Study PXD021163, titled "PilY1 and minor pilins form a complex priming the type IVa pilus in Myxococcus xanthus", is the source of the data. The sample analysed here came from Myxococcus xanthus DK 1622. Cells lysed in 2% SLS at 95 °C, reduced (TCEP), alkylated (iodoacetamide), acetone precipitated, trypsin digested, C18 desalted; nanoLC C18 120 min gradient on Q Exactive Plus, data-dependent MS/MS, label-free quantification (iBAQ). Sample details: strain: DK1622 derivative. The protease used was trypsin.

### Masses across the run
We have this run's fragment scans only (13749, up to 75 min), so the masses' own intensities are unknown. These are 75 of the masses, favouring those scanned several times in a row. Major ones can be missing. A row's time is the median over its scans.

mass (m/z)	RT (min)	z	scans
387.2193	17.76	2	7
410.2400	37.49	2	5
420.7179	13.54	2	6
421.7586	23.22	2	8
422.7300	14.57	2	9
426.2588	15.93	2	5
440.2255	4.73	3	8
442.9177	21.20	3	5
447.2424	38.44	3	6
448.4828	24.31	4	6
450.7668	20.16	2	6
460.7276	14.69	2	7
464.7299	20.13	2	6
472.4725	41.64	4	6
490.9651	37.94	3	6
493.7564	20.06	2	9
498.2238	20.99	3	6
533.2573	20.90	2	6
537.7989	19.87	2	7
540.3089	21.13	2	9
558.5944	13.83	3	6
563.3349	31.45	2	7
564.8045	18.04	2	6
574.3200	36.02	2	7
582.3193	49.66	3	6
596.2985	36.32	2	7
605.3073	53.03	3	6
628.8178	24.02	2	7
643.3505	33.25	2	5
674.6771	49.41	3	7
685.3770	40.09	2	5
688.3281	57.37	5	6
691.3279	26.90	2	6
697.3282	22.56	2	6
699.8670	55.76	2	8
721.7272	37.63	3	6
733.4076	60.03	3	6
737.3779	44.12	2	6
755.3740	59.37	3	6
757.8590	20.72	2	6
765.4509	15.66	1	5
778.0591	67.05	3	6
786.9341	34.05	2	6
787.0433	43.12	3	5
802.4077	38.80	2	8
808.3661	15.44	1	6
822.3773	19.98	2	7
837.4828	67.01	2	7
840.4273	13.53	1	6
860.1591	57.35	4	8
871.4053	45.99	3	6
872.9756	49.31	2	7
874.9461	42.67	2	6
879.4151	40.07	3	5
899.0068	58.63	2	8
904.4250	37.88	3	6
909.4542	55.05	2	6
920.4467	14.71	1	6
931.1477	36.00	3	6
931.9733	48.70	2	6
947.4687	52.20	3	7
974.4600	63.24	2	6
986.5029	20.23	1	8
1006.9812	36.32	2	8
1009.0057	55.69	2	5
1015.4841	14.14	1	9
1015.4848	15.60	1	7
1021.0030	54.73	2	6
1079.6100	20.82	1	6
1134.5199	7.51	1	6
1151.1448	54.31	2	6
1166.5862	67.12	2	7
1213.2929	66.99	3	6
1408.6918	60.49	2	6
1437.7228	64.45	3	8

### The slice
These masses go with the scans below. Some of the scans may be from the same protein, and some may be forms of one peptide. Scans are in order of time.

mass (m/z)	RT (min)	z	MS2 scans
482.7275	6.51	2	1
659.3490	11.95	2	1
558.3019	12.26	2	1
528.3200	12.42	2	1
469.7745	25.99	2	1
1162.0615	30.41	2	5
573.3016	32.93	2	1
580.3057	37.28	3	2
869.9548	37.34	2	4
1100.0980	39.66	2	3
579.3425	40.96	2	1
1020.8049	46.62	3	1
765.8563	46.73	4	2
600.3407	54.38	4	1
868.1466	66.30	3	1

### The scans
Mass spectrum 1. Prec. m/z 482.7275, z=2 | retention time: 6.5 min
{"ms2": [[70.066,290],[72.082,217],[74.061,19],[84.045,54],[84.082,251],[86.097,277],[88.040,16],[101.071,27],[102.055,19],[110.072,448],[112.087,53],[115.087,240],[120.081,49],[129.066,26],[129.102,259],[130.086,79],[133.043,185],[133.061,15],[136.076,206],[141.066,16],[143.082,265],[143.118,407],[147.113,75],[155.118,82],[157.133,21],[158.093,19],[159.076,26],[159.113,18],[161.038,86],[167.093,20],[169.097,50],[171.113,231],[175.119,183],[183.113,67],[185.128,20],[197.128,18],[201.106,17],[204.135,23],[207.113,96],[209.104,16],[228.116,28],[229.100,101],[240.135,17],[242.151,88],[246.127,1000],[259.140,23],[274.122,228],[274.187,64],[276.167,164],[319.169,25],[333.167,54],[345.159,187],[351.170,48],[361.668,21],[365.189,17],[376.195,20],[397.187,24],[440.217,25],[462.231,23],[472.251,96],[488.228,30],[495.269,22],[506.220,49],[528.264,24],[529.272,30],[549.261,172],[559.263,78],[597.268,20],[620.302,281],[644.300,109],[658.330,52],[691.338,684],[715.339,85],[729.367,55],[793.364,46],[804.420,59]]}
Best candidate: C(cam)LAASGETR (99%)
From: TIGR02265 family protein (MXAN_7352, Q1CVW3)
Assigned peaks: 74.061 -> imm T, 84.045 -> imm E-H2O, 86.097 -> imm L/I, 102.055 -> imm E, 112.087 -> imm R-NH3, 115.087 -> internal AA-CO, 133.043 -> a1, 141.066 -> internal AS-H2O, 143.082 -> internal AA, 157.133 -> internal LA-CO, 158.093 -> y1-NH3, 159.076 -> internal AS, 175.119 -> y1, 185.128 -> internal LA, 246.127 -> a2, 259.140 -> y2-NH3, 274.122 -> b2, 276.167 -> y2, 345.159 -> b3, 462.231 -> y4, 549.261 -> y5, 620.302 -> y6, 691.338 -> y7, 804.420 -> y8

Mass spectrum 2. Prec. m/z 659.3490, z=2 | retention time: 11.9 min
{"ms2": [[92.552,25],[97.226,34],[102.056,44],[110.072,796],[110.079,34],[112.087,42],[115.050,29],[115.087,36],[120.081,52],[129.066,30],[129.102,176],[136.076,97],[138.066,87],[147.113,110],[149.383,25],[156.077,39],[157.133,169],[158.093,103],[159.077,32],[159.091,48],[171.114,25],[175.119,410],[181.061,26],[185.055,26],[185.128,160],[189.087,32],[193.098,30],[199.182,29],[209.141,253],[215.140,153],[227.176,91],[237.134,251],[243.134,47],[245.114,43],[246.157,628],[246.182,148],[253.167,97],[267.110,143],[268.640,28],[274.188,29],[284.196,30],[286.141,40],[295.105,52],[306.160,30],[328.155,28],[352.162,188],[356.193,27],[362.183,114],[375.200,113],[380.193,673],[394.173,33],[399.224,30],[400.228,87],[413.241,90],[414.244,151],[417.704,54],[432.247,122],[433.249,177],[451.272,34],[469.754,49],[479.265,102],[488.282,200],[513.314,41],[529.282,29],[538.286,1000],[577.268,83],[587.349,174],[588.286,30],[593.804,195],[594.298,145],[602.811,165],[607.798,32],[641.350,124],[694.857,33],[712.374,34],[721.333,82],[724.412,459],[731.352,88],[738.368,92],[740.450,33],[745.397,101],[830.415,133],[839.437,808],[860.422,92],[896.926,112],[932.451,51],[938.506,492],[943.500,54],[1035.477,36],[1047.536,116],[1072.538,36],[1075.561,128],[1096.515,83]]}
Best candidate: IEHVDHVIEAR (99%)
From: Chemotaxis protein CheW (cheW, Q1D8X1)
Assigned peaks: 102.056 -> imm E, 110.072 -> imm H, 112.087 -> imm R-NH3, 158.093 -> y1-NH3, 175.119 -> y1, 209.141 -> internal HV-CO, 215.140 -> a2, 237.134 -> internal HV, 243.134 -> b2, 246.157 -> y2, 267.110 -> internal EH, 352.162 -> internal HVD, 362.183 -> b3-H2O, 375.200 -> y3, 380.193 -> b3, 413.241 -> internal VIEA, 469.754 -> y8^2, 479.265 -> b4, 488.282 -> y4, 529.282 -> y9-H2O^2, 538.286 -> y9^2, 587.349 -> y5, 593.804 -> y10-H2O^2, 594.298 -> b5, 602.811 -> y10^2, 724.412 -> y6, 731.352 -> b6, 830.415 -> b7, 839.437 -> y7, 938.506 -> y8, 943.500 -> b8, 1072.538 -> b9, 1075.561 -> y9

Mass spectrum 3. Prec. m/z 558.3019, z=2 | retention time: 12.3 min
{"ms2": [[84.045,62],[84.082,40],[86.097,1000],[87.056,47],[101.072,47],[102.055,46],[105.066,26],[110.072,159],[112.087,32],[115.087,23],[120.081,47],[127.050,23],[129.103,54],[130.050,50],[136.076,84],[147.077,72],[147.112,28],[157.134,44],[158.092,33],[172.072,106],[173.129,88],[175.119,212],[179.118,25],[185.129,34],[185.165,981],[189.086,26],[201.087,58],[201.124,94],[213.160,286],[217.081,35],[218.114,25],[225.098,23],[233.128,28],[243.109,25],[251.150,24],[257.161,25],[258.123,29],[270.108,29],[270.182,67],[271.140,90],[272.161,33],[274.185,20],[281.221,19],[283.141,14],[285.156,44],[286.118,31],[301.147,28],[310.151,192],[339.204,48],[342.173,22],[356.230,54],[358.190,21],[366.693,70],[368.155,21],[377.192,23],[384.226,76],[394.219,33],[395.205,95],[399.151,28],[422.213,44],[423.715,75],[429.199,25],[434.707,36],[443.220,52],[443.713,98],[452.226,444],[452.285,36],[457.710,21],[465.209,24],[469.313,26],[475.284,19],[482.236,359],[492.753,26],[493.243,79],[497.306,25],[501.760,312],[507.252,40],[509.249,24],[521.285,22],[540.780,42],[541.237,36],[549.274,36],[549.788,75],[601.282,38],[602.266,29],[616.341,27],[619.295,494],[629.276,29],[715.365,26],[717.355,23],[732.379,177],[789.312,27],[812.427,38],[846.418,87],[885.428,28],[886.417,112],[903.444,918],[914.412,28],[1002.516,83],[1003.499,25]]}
Best candidate: LVGNLHSGYR (99%)
From: TIGR02265 family protein (MXAN_7352, Q1CVW3)
Assigned peaks: 86.097 -> imm L/I, 87.056 -> imm N, 110.072 -> imm H, 112.087 -> imm R-NH3, 136.076 -> imm Y, 158.092 -> y1-NH3, 172.072 -> internal GN, 175.119 -> y1, 185.165 -> a2, 213.160 -> b2, 225.098 -> internal HS, 251.150 -> internal LH, 270.182 -> b3, 271.140 -> internal VGN, 285.156 -> internal GNL, 301.147 -> y5-H2O^2, 310.151 -> y5^2, 356.230 -> a4, 366.693 -> y6^2, 377.192 -> y3-H2O, 384.226 -> b4, 395.205 -> y3, 422.213 -> internal GNLH, 423.715 -> y7^2, 443.220 -> y8-H2O^2, 443.713 -> y8-NH3^2, 452.226 -> y8^2, 465.209 -> y4-NH3, 469.313 -> a5, 482.236 -> y4, 492.753 -> y9-H2O^2, 493.243 -> y9-NH3^2, 497.306 -> b5, 501.760 -> y9^2, 549.788 -> precursor-NH3^2, 601.282 -> y5-H2O, 602.266 -> y5-NH3, 619.295 -> y5, 732.379 -> y6, 846.418 -> y7, 885.428 -> y8-H2O, 886.417 -> y8-NH3, 903.444 -> y8, 1002.516 -> y9

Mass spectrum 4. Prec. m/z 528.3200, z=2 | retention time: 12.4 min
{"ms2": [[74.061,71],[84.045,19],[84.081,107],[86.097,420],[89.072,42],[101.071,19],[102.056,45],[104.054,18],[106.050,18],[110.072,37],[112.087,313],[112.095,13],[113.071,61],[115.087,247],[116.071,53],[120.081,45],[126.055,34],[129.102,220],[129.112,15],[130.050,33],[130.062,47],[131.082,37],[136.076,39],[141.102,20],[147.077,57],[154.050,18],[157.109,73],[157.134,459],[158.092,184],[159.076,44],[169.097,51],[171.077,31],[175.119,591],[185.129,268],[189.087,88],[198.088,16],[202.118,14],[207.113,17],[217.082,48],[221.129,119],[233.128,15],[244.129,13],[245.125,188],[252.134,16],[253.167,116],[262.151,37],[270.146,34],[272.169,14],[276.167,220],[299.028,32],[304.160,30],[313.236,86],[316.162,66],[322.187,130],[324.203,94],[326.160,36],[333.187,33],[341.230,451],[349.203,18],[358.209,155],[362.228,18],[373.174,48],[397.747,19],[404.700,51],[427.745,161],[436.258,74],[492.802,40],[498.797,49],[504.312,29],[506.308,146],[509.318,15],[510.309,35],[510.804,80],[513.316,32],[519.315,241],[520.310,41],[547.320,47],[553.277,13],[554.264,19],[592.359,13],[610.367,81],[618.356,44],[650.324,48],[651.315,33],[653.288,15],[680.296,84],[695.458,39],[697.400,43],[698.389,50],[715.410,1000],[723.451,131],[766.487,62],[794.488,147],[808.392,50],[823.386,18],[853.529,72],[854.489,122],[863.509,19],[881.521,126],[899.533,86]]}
Best candidate: ALRPATLASR (99%)
From: Putative lipoprotein MlpA (mlpA, P38371)
Assigned peaks: 74.061 -> imm T, 86.097 -> imm L/I, 112.087 -> imm R-NH3, 129.112 -> imm R, 131.082 -> internal AS-CO, 141.102 -> internal PA-CO, 157.109 -> y1-H2O, 157.134 -> a2, 158.092 -> y1-NH3, 159.076 -> internal AS, 169.097 -> internal PA, 175.119 -> y1, 185.129 -> b2, 245.125 -> y2-NH3, 252.134 -> internal PAT-H2O, 262.151 -> y2, 270.146 -> internal PAT, 313.236 -> a3, 316.162 -> y3-NH3, 324.203 -> b3-NH3, 333.187 -> y3, 341.230 -> b3, 349.203 -> y7-H2O^2, 358.209 -> y7^2, 362.228 -> b7^2, 397.747 -> b8^2, 427.745 -> y8-NH3^2, 436.258 -> y8^2, 492.802 -> y9^2, 509.318 -> b5, 519.315 -> precursor-H2O^2, 547.320 -> y5, 592.359 -> b6-H2O, 610.367 -> b6, 618.356 -> y6, 695.458 -> a7, 697.400 -> y7-H2O, 698.389 -> y7-NH3, 715.410 -> y7, 723.451 -> b7, 794.488 -> b8, 853.529 -> a9, 854.489 -> y8-NH3, 863.509 -> b9-H2O, 881.521 -> b9

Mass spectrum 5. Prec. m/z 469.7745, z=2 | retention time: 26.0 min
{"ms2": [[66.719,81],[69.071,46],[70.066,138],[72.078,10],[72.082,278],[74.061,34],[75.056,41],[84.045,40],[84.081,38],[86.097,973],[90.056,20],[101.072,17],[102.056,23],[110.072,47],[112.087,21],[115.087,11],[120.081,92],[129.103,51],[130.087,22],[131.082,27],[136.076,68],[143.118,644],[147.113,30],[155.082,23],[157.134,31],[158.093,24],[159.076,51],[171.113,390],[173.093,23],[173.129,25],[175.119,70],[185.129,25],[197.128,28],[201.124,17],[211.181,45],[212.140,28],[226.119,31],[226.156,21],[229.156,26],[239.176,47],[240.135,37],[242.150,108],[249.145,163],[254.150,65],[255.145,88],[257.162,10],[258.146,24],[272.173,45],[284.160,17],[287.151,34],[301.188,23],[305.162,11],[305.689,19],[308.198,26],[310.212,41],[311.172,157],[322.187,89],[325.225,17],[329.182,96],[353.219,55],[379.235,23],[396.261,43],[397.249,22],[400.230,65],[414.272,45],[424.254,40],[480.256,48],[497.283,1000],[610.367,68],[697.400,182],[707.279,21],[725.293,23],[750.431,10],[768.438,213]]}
Best candidate: GIASLPGAPR (99%)
From: Chemotaxis protein CheW (cheW, Q1D8X1)
Assigned peaks: 70.066 -> imm P, 86.097 -> imm L/I, 112.087 -> imm R-NH3, 131.082 -> internal AS-CO, 143.118 -> a2, 155.082 -> internal PG, 157.134 -> internal IA-CO, 158.093 -> y1-NH3, 159.076 -> internal AS, 171.113 -> b2, 173.129 -> internal SL-CO, 175.119 -> y1, 185.129 -> internal IA, 201.124 -> internal SL, 226.119 -> internal PGA, 242.150 -> b3, 249.145 -> y5^2, 255.145 -> y2-NH3, 272.173 -> y2, 301.188 -> a4, 305.689 -> y6^2, 311.172 -> b4-H2O, 329.182 -> b4, 400.230 -> y4, 424.254 -> b5-H2O, 480.256 -> y5-NH3, 497.283 -> y5, 610.367 -> y6, 697.400 -> y7, 750.431 -> y8-H2O, 768.438 -> y8

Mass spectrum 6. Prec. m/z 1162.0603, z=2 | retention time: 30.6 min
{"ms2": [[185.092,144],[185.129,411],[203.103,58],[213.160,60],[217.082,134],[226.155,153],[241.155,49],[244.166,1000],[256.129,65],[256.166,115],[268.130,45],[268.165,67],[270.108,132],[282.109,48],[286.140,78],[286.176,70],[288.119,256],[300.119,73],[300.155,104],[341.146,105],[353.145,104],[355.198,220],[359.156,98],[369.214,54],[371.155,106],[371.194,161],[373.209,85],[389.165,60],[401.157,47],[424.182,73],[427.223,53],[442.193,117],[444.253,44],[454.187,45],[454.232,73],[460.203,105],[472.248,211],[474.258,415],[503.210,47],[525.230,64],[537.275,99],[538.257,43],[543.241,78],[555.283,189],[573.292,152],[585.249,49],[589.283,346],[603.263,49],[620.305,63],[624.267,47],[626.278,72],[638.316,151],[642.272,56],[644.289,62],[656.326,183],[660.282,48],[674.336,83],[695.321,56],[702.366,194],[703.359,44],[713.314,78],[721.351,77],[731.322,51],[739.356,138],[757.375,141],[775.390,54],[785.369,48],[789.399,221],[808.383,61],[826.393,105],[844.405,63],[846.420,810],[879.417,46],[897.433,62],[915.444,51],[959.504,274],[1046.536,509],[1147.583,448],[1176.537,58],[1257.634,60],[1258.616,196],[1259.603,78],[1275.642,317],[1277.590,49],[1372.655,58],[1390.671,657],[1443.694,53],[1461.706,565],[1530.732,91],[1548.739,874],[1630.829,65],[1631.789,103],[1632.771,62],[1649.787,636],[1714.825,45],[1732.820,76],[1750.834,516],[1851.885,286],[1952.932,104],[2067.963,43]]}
Best candidate: AIADTTTTSADQTSLGSLDTEPK (99%)
From: Putative lipoprotein MlpA (mlpA, P38371)
Assigned peaks: 185.092 -> internal TT-H2O, 185.129 -> b2, 203.103 -> internal TT, 217.082 -> internal DT, 226.155 -> y2-H2O, 244.166 -> y2, 256.166 -> b3, 270.108 -> internal ADT-H2O, 288.119 -> internal ADT, 300.155 -> internal IAD, 355.198 -> y3-H2O, 371.194 -> b4, 373.209 -> y3, 389.165 -> internal ADTT, 454.232 -> b5-H2O, 474.258 -> y4, 555.283 -> b6-H2O, 573.292 -> b6, 589.283 -> y5, 656.326 -> b7-H2O, 674.336 -> b7, 702.366 -> y6, 757.375 -> b8-H2O, 775.390 -> b8, 789.399 -> y7, 844.405 -> b9-H2O, 846.420 -> y8, 915.444 -> b10-H2O, 959.504 -> y9, 1046.536 -> y10, 1147.583 -> y11, 1176.537 -> b12, 1257.634 -> y12-H2O, 1258.616 -> y12-NH3, 1275.642 -> y12, 1277.590 -> b13, 1372.655 -> y13-H2O, 1390.671 -> y13, 1443.694 -> y14-H2O, 1461.706 -> y14, 1530.732 -> y15-H2O, 1548.739 -> y15, 1631.789 -> y16-H2O, 1632.771 -> y16-NH3, 1649.787 -> y16, 1732.820 -> y17-H2O, 1750.834 -> y17, 1851.885 -> y18, 1952.932 -> y19, 2067.963 -> y20

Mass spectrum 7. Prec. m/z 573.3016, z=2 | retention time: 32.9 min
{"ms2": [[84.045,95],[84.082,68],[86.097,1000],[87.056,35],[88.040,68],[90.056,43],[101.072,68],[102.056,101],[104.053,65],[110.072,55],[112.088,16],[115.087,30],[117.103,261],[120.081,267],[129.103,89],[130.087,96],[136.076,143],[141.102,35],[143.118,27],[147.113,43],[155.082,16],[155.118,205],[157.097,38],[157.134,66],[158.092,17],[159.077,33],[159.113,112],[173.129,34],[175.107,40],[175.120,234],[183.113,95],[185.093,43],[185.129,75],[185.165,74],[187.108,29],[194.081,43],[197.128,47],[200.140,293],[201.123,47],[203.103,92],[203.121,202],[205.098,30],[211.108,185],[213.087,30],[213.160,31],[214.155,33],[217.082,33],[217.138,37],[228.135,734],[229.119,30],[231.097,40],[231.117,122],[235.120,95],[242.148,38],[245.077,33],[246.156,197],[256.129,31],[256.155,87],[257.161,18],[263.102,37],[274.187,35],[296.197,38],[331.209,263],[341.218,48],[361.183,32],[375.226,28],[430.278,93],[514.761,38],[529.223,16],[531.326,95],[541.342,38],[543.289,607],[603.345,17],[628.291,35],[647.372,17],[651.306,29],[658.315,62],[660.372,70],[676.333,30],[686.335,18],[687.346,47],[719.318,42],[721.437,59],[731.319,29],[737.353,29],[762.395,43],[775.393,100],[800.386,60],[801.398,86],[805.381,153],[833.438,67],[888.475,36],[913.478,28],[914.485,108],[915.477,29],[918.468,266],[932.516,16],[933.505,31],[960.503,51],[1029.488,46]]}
Best candidate: VQIFDPDGVR (99%)
From: HAMP domain protein (MXAN_4562, Q1D3P3)
Assigned peaks: 84.045 -> imm Q-NH3, 86.097 -> imm L/I, 88.040 -> imm D, 101.072 -> imm Q, 112.088 -> imm R-NH3, 120.081 -> imm F, 129.103 -> internal GV-CO, 157.097 -> internal GV, 158.092 -> y1-NH3, 175.120 -> y1, 185.093 -> internal DP-CO, 200.140 -> a2, 211.108 -> b2-NH3, 213.087 -> internal DP, 214.155 -> internal QI-CO, 228.135 -> b2, 242.148 -> internal QI, 257.161 -> y2-NH3, 263.102 -> internal FD, 274.187 -> y2, 331.209 -> y3, 341.218 -> b3, 514.761 -> y9-H2O^2, 543.289 -> y5, 658.315 -> y6, 805.381 -> y7, 918.468 -> y8

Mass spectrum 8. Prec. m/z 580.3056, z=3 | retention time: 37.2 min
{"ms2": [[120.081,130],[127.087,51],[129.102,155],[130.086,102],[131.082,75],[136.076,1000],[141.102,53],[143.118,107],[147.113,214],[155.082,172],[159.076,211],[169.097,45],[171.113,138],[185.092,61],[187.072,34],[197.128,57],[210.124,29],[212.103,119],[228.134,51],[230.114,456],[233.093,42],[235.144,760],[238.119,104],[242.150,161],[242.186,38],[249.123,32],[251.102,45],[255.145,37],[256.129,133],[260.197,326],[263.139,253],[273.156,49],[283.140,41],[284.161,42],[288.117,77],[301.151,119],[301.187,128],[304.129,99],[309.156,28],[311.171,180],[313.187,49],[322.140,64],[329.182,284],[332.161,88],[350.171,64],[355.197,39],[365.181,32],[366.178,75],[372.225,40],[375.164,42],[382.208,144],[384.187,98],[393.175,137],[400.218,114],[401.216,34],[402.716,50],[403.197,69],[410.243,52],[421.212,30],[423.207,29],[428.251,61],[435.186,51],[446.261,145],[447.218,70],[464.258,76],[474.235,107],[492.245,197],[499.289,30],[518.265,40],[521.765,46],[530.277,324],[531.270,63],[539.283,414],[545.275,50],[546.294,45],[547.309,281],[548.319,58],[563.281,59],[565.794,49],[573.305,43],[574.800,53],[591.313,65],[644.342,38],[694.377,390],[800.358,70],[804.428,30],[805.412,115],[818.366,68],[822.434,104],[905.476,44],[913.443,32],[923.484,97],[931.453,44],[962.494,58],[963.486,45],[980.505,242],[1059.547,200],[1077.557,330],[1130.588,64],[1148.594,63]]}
Best candidate: VYSAAVAPGTQFTGELK (99%)
From: Putative lipoprotein MlpA (mlpA, P38371)
Assigned peaks: 120.081 -> imm F, 127.087 -> internal PG-CO, 129.102 -> y1-H2O, 130.086 -> y1-NH3, 131.082 -> internal SA-CO, 136.076 -> imm Y, 141.102 -> internal AP-CO, 143.118 -> internal AV-CO, 147.113 -> y1, 155.082 -> internal PG, 159.076 -> internal SA, 169.097 -> internal AP, 171.113 -> internal AV, 187.072 -> internal GE, 212.103 -> internal TQ-H2O, 230.114 -> internal TQ, 233.093 -> internal YS-H2O, 235.144 -> a2, 238.119 -> internal PGT-H2O, 242.150 -> internal AAV, 242.186 -> y2-H2O, 249.123 -> internal FT, 251.102 -> internal YS, 256.129 -> internal PGT, 260.197 -> y2, 263.139 -> b2, 288.117 -> internal TGE, 304.129 -> internal YSA-H2O, 313.187 -> internal AAVA, 322.140 -> internal YSA, 329.182 -> internal SAAV, 332.161 -> b3-H2O, 350.171 -> b3, 384.187 -> internal PGTQ, 393.175 -> internal YSAA, 402.716 -> y7-H2O^2, 403.197 -> b4-H2O, 421.212 -> b4, 428.251 -> y4-H2O, 435.186 -> internal FTGE, 446.261 -> y4, 474.235 -> b5-H2O, 492.245 -> b5, 530.277 -> y5-NH3, 539.283 -> y10^2, 547.309 -> y5, 565.794 -> y11-H2O^2, 573.305 -> b6-H2O, 574.800 -> y11^2, 591.313 -> b6, 644.342 -> b7-H2O, 694.377 -> y6, 804.428 -> y7-H2O, 805.412 -> y7-NH3, 822.434 -> y7, 905.476 -> y8-H2O, 923.484 -> y8, 962.494 -> y9-H2O, 963.486 -> y9-NH3, 980.505 -> y9, 1059.547 -> y10-H2O, 1077.557 -> y10, 1130.588 -> y11-H2O, 1148.594 -> y11

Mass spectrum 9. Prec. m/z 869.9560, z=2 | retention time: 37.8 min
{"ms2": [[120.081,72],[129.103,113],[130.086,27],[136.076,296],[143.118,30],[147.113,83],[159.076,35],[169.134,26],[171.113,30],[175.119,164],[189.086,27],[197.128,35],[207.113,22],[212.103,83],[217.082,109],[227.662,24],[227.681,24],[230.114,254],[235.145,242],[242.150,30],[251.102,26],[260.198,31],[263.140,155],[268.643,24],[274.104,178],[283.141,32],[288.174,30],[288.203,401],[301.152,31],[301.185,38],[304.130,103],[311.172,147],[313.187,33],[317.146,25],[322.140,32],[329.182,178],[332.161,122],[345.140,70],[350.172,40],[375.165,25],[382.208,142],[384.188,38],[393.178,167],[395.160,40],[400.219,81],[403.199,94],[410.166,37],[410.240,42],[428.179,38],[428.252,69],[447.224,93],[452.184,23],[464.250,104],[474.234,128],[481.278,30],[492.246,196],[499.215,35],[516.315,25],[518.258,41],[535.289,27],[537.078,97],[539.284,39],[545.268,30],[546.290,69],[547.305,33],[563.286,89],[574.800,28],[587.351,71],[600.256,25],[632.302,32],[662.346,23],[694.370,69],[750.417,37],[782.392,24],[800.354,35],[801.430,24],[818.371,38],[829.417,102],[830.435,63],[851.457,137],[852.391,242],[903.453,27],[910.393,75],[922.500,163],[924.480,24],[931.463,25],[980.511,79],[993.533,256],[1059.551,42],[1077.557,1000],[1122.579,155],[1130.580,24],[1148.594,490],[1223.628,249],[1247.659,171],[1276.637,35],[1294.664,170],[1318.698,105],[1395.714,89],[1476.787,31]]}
The same neutral mass as scan 8, in a different charge state. Recurring here: scan 8's y2, y5, y6, y9, y10, y10^2, y11 and y11^2.
Best candidate: VYSAAVAPGTQFTGELK (99%)
From: Putative lipoprotein MlpA (mlpA, P38371)
Assigned peaks: 120.081 -> imm F, 129.103 -> y1-H2O, 130.086 -> y1-NH3, 136.076 -> imm Y, 147.113 -> y1, 212.103 -> internal SAA-H2O, 230.114 -> internal SAA, 235.145 -> a2, 242.150 -> internal AAV, 260.198 -> y2, 263.140 -> b2, 304.130 -> internal YSA-H2O, 313.187 -> internal AAVA, 322.140 -> internal YSA, 329.182 -> internal SAAV, 332.161 -> b3-H2O, 350.172 -> b3, 384.188 -> internal PGTQ, 393.178 -> internal YSAA, 403.199 -> b4-H2O, 428.252 -> y4-H2O, 464.250 -> a5, 474.234 -> b5-H2O, 492.246 -> b5, 539.284 -> y10^2, 547.305 -> y5, 574.800 -> y11^2, 632.302 -> internal PGTQFT, 662.346 -> b7, 694.370 -> y6, 980.511 -> y9, 1059.551 -> y10-H2O, 1077.557 -> y10, 1130.580 -> y11-H2O, 1148.594 -> y11, 1247.659 -> y12, 1276.637 -> b13-NH3, 1318.698 -> y13, 1476.787 -> y15
Likely interfering peptide: SEGATATEAATYAIDIR, charge 2, m/z 870.42; its peaks: 175.119 -> y1, 217.082 -> b2, 274.104 -> b3, 288.203 -> y2, 345.140 -> b4, 516.315 -> y4, 587.351 -> y5, 750.417 -> y6, 851.457 -> y7, 922.500 -> y8, 993.533 -> y9, 1122.579 -> y10, 1223.628 -> y11, 1294.664 -> y12, 1395.714 -> y13

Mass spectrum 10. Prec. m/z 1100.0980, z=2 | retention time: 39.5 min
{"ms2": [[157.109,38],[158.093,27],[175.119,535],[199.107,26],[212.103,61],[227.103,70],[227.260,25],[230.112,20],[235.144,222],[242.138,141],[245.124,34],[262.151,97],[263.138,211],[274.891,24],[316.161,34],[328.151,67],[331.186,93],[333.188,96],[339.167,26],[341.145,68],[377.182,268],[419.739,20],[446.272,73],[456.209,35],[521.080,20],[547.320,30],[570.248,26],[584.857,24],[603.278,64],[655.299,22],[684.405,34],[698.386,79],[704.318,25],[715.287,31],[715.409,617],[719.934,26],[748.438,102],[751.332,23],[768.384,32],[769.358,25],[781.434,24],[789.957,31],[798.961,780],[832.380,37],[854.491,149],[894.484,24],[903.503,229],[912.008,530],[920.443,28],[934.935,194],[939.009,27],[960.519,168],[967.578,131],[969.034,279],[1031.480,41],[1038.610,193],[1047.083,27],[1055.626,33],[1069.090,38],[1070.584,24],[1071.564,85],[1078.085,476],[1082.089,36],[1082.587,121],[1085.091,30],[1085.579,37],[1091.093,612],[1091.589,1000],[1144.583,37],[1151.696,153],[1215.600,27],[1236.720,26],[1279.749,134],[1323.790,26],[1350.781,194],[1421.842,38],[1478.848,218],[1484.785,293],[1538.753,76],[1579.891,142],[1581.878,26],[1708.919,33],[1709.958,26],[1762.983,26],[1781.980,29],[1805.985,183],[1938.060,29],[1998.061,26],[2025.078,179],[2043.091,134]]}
Relative to scan 4, this peptide measures about 1143.56 Da heavier. The peaks in common include scan 4's y1, y2, y3, y5 and y7. Moved by the same mass: scan 4's b3 to 1484.785 (b14 here), b8 to 1938.060 (b19 here), b9 to 2025.078 (b20 here).
Best candidate: YVNPETGAAQLALRPATLASR (99%)
From: Putative lipoprotein MlpA (mlpA, P38371)
Assigned peaks: 157.109 -> y1-H2O, 158.093 -> y1-NH3, 175.119 -> y1, 199.107 -> internal PE-CO, 212.103 -> internal NP, 227.103 -> internal PE, 230.112 -> internal TGA, 235.144 -> a2, 262.151 -> y2, 263.138 -> b2, 316.161 -> y3-NH3, 328.151 -> internal PET, 333.188 -> y3, 341.145 -> internal NPE, 377.182 -> b3, 446.272 -> y4, 456.209 -> internal PETGA, 547.320 -> y5, 584.857 -> y11^2, 603.278 -> b5, 684.405 -> y13^2, 698.386 -> y7-NH3, 704.318 -> b6, 715.409 -> y7, 719.934 -> y14^2, 748.438 -> y15^2, 789.957 -> y16-H2O^2, 798.961 -> y16^2, 832.380 -> b8, 854.491 -> y8-NH3, 903.503 -> y18-NH3^2, 912.008 -> y18^2, 960.519 -> b19-H2O^2, 967.578 -> y9-NH3, 969.034 -> y19^2, 1031.480 -> b10, 1038.610 -> y10-NH3, 1055.626 -> y10, 1091.093 -> precursor-H2O^2, 1091.589 -> precursor-NH3^2, 1151.696 -> y11-NH3, 1215.600 -> b12, 1279.749 -> y12-NH3, 1350.781 -> y13-NH3, 1478.848 -> y15-NH3, 1484.785 -> b14, 1579.891 -> y16-NH3, 1708.919 -> y17-NH3, 1805.985 -> y18-NH3, 1938.060 -> b19, 2025.078 -> b20

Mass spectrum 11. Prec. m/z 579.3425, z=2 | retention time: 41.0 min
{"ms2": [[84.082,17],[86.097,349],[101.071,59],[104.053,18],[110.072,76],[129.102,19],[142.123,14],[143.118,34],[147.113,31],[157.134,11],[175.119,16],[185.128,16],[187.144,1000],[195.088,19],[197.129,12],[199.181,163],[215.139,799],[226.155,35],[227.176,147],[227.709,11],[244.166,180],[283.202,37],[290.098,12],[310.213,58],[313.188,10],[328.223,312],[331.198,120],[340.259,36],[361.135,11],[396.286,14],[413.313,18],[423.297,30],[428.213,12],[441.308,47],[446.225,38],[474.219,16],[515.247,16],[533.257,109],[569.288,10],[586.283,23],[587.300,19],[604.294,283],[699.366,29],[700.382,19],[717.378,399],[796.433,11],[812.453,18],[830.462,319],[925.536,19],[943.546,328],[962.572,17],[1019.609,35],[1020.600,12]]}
Best candidate: TLLLLASDSPK (99%)
From: TIGR02265 family protein (MXAN_7352, Q1CVW3)
Assigned peaks: 84.082 -> imm K-NH3, 86.097 -> imm L/I, 129.102 -> y1-H2O, 147.113 -> y1, 157.134 -> internal LA-CO, 185.128 -> internal LA, 187.144 -> a2, 197.129 -> b2-H2O, 199.181 -> internal LL-CO, 215.139 -> b2, 226.155 -> y2-H2O, 227.176 -> internal LL, 244.166 -> y2, 290.098 -> internal SDS, 310.213 -> b3-H2O, 313.188 -> y3-H2O, 328.223 -> b3, 331.198 -> y3, 340.259 -> internal LLL, 361.135 -> internal ASDS, 413.313 -> a4, 423.297 -> b4-H2O, 428.213 -> y4-H2O, 441.308 -> b4, 446.225 -> y4, 515.247 -> y5-H2O, 533.257 -> y5, 586.283 -> y6-H2O, 604.294 -> y6, 699.366 -> y7-H2O, 717.378 -> y7, 812.453 -> y8-H2O, 830.462 -> y8, 925.536 -> y9-H2O, 943.546 -> y9

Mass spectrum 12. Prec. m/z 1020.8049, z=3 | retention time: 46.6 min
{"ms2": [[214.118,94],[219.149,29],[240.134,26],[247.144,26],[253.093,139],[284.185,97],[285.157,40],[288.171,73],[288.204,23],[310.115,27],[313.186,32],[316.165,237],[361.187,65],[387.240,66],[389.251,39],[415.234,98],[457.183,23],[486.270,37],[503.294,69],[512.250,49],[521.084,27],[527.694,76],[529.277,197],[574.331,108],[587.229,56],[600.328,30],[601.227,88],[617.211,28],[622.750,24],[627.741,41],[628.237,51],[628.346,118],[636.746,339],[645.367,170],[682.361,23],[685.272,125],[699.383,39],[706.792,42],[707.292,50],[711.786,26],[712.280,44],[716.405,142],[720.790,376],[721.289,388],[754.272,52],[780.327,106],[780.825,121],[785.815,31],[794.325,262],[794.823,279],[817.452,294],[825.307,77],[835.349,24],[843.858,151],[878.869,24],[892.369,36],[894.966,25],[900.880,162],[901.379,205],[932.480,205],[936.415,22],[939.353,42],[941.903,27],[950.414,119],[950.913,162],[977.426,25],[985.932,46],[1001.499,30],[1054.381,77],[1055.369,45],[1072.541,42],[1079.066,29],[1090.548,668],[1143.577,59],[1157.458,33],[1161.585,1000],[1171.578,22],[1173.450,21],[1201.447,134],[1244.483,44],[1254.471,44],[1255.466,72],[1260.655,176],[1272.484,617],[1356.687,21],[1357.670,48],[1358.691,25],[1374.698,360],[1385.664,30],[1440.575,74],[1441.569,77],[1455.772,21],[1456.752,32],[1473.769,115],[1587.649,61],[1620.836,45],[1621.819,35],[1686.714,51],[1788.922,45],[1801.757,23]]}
Best candidate: DHGFC(cam)HANDFAPAFVNVAASDTAAANTIR (99%)
From: Putative lipoprotein MlpA (mlpA, P38371)
Assigned peaks: 214.118 -> internal VN, 219.149 -> internal FV-CO, 240.134 -> internal APA, 247.144 -> internal FV, 253.093 -> b2, 285.157 -> internal NVA, 288.204 -> y2, 310.115 -> b3, 313.186 -> internal VNV, 316.165 -> internal FAP, 361.187 -> internal FVN, 389.251 -> y3, 415.234 -> internal PAFV, 457.183 -> b4, 486.270 -> y4-NH3, 503.294 -> y4, 527.694 -> b9^2, 529.277 -> internal PAFVN, 574.331 -> y5, 601.227 -> b10^2, 617.211 -> b5, 627.741 -> b11-H2O^2, 628.237 -> b11-NH3^2, 628.346 -> y6-NH3, 636.746 -> b11^2, 645.367 -> y6, 685.272 -> b12^2, 699.383 -> y7-NH3, 711.786 -> b13-H2O^2, 712.280 -> b13-NH3^2, 716.405 -> y7, 720.790 -> b13^2, 721.289 -> b13^2 M+1, 754.272 -> b6, 785.815 -> b14-NH3^2, 794.325 -> b14^2, 794.823 -> b14^2 M+1, 817.452 -> y8, 825.307 -> b7, 835.349 -> b15-NH3^2, 843.858 -> b15^2, 892.369 -> b16-NH3^2, 894.966 -> y18^2, 900.880 -> b16^2, 901.379 -> b16^2 M+1, 932.480 -> y9, 939.353 -> b8, 941.903 -> b17-NH3^2, 950.414 -> b17^2, 950.913 -> b17^2 M+1, 977.426 -> b18-NH3^2, 985.932 -> b18^2, 1001.499 -> y10-H2O, 1054.381 -> b9, 1072.541 -> y11-H2O, 1090.548 -> y11, 1143.577 -> y12-H2O, 1161.585 -> y12, 1173.450 -> a10, 1201.447 -> b10, 1244.483 -> a11, 1254.471 -> b11-H2O, 1255.466 -> b11-NH3, 1260.655 -> y13, 1272.484 -> b11, 1356.687 -> y14-H2O, 1357.670 -> y14-NH3, 1374.698 -> y14, 1440.575 -> b13, 1441.569 -> b13 M+1, 1473.769 -> y15, 1587.649 -> b14, 1620.836 -> y16, 1686.714 -> b15, 1788.922 -> y18

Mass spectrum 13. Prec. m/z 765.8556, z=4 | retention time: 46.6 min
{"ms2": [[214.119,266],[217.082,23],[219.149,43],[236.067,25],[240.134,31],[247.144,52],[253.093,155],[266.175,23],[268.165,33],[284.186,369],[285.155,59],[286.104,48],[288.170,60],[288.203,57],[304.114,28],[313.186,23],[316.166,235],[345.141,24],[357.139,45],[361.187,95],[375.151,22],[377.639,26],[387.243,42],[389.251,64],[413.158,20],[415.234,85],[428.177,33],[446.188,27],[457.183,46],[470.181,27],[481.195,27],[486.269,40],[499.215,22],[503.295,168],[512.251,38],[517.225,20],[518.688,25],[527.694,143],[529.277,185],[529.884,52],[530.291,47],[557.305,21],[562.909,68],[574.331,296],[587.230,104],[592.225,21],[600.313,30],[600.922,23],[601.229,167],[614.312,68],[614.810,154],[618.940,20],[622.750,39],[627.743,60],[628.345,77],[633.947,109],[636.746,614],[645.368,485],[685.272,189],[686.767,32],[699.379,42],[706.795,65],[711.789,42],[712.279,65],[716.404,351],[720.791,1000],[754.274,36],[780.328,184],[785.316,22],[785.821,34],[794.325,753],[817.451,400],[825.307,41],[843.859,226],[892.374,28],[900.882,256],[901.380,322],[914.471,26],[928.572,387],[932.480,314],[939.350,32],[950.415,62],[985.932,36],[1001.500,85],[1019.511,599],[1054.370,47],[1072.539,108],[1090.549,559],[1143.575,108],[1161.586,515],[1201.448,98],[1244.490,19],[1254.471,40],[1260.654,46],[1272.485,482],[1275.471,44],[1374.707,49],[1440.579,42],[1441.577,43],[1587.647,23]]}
The same neutral mass as scan 12, in a different charge state and at about the same time. Shared peaks include scan 12's y6, y7, y8, y9, y11, y12, y13 and y14.
Best candidate: DHGFC(cam)HANDFAPAFVNVAASDTAAANTIR (99%)
From: Putative lipoprotein MlpA (mlpA, P38371)
Assigned peaks: 214.119 -> internal VN, 217.082 -> internal DT, 219.149 -> internal FV-CO, 240.134 -> internal APA, 247.144 -> internal FV, 253.093 -> b2, 285.155 -> internal NVA, 286.104 -> internal SDT-H2O, 288.203 -> y2, 304.114 -> internal SDT, 313.186 -> internal VNV, 316.166 -> internal FAP, 345.141 -> internal AASD, 361.187 -> internal FVN, 375.151 -> internal ASDT, 377.639 -> b6^2, 389.251 -> y3, 413.158 -> b7^2, 415.234 -> internal PAFV, 457.183 -> b4, 470.181 -> b8^2, 486.269 -> y4-NH3, 503.295 -> y4, 518.688 -> b9-H2O^2, 527.694 -> b9^2, 529.277 -> internal PAFVN, 529.884 -> b14^3, 557.305 -> y5-NH3, 562.909 -> b15^3, 574.331 -> y5, 592.225 -> b10-H2O^2, 600.922 -> b16^3, 601.229 -> b10^2, 627.743 -> b11-H2O^2, 628.345 -> y6-NH3, 633.947 -> b17^3, 636.746 -> b11^2, 645.368 -> y6, 685.272 -> b12^2, 699.379 -> y7-NH3, 711.789 -> b13-H2O^2, 712.279 -> b13-NH3^2, 716.404 -> y7, 720.791 -> b13^2, 754.274 -> b6, 785.316 -> b14-H2O^2, 785.821 -> b14-H2O^2 M+1, 794.325 -> b14^2, 817.451 -> y8, 825.307 -> b7, 843.859 -> b15^2, 892.374 -> b16-NH3^2, 900.882 -> b16^2, 901.380 -> b16^2 M+1, 914.471 -> y9-H2O, 932.480 -> y9, 939.350 -> b8, 950.415 -> b17^2, 985.932 -> b18^2, 1001.500 -> y10-H2O, 1019.511 -> y10, 1054.370 -> b9, 1072.539 -> y11-H2O, 1090.549 -> y11, 1143.575 -> y12-H2O, 1161.586 -> y12, 1201.448 -> b10, 1244.490 -> a11, 1254.471 -> b11-H2O, 1260.654 -> y13, 1272.485 -> b11, 1374.707 -> y14, 1440.579 -> b13, 1441.577 -> b13 M+1, 1587.647 -> b14

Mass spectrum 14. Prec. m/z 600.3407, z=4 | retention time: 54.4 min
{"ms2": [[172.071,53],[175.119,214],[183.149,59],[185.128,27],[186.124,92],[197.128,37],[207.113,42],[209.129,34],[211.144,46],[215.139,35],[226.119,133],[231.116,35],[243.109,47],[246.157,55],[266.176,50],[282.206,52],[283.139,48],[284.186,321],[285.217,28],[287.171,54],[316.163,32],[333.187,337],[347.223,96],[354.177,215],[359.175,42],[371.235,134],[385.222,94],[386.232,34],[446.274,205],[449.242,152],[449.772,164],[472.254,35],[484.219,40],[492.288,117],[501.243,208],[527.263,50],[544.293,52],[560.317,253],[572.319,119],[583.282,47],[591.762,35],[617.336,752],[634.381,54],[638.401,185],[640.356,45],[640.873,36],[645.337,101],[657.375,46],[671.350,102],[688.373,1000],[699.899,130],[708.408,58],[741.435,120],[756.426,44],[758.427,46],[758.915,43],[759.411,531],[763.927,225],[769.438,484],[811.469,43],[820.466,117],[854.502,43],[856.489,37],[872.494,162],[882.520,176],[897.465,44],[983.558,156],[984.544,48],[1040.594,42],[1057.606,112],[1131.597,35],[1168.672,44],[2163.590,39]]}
Best candidate: ITRPLGMLTGKVMQLAAGNLSAR (99%)
From: HAMP domain protein (MXAN_4562, Q1D3P3)
Assigned peaks: 172.071 -> internal GN, 175.119 -> y1, 183.149 -> internal PL-CO, 185.128 -> internal LA, 186.124 -> b3^2, 197.128 -> b2-H2O, 211.144 -> internal PL, 215.139 -> b2, 231.116 -> internal VM, 243.109 -> internal AGN, 246.157 -> y2, 287.171 -> internal TGK, 316.163 -> y3-NH3, 333.187 -> y3, 359.175 -> internal VMQ, 371.235 -> b3, 385.222 -> b7^2, 446.274 -> y4, 492.288 -> b9^2, 560.317 -> y5, 617.336 -> y6, 634.381 -> b12^2, 638.401 -> b6, 671.350 -> y7-NH3, 688.373 -> y7, 699.899 -> b13^2, 758.915 -> y15^2, 759.411 -> y8, 763.927 -> b14^2, 769.438 -> b7, 811.469 -> b15-H2O^2, 820.466 -> b15^2, 872.494 -> y9, 882.520 -> b8, 983.558 -> b9, 1040.594 -> b10, 1131.597 -> y11, 1168.672 -> b11

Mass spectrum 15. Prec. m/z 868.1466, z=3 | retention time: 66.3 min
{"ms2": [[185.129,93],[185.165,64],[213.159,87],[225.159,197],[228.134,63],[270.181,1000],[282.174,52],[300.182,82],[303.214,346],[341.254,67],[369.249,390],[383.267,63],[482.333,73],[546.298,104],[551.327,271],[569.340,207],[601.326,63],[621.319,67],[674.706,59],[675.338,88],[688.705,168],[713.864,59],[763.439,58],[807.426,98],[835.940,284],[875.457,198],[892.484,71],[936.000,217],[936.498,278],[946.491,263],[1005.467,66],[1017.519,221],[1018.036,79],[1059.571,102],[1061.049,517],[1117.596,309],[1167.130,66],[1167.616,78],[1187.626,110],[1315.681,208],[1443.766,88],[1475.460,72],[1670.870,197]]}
Best candidate: GLVVISYSLGGLQQQLASLEQDKR (99%)
From: HAMP domain protein (MXAN_4562, Q1D3P3)
Assigned peaks: 185.129 -> internal LA, 185.165 -> internal LV-CO, 213.159 -> internal LV, 228.134 -> internal LGG, 270.181 -> b3, 303.214 -> y2, 341.254 -> a4, 369.249 -> b4, 482.333 -> b5, 546.298 -> y4, 675.338 -> y5, 713.864 -> y12-NH3^2, 807.426 -> y14^2, 835.940 -> y15^2, 875.457 -> y7, 892.484 -> y16^2, 936.000 -> y17^2, 936.498 -> y17^2 M+1, 946.491 -> y8, 1017.519 -> y18^2, 1059.571 -> y9, 1061.049 -> y19^2, 1117.596 -> y20^2, 1167.130 -> y21^2, 1187.626 -> y10, 1315.681 -> y11, 1443.766 -> y12, 1670.870 -> y15

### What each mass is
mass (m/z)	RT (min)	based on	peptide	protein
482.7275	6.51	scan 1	C(cam)LAASGETR	TIGR02265 family protein (Q1CVW3)
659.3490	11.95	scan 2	IEHVDHVIEAR	cheW
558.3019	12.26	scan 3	LVGNLHSGYR	TIGR02265 family protein (Q1CVW3)
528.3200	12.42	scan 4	ALRPATLASR	mlpA
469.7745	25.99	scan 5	GIASLPGAPR	cheW
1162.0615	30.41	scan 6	AIADTTTTSADQTSLGSLDTEPK	mlpA
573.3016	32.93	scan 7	VQIFDPDGVR	HAMP domain protein (Q1D3P3)
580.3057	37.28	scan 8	VYSAAVAPGTQFTGELK	mlpA
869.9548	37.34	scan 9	VYSAAVAPGTQFTGELK	mlpA
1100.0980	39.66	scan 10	YVNPETGAAQLALRPATLASR	mlpA
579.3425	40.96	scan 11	TLLLLASDSPK	TIGR02265 family protein (Q1CVW3)
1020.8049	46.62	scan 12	DHGFC(cam)HANDFAPAFVNVAASDTAAANTIR	mlpA
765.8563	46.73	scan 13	DHGFC(cam)HANDFAPAFVNVAASDTAAANTIR	mlpA
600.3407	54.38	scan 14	ITRPLGMLTGKVMQLAAGNLSAR	HAMP domain protein (Q1D3P3)
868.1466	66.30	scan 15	GLVVISYSLGGLQQQLASLEQDKR	HAMP domain protein (Q1D3P3)

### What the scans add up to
- Scans 1, 3 and 11: 3 peptides of TIGR02265 family protein (MXAN_7352, Q1CVW3). These scans cover residues 49-57, 110-120 and 122-131 of its 198 residues.
- Scans 2 and 5: 2 peptides of Chemotaxis protein CheW (cheW, Q1D8X1). These scans cover residues 74-94 of its 194 residues.
- Scans 4, 6, 8, 9, 10, 12 and 13: 5 peptides of Putative lipoprotein MlpA (mlpA, P38371). These scans cover residues 72-144 and 152-168 of its 236 residues.
- Scans 7, 14 and 15: 3 peptides of HAMP domain protein (MXAN_4562, Q1D3P3). These scans cover residues 169-178, 228-251 and 283-305 of its 591 residues.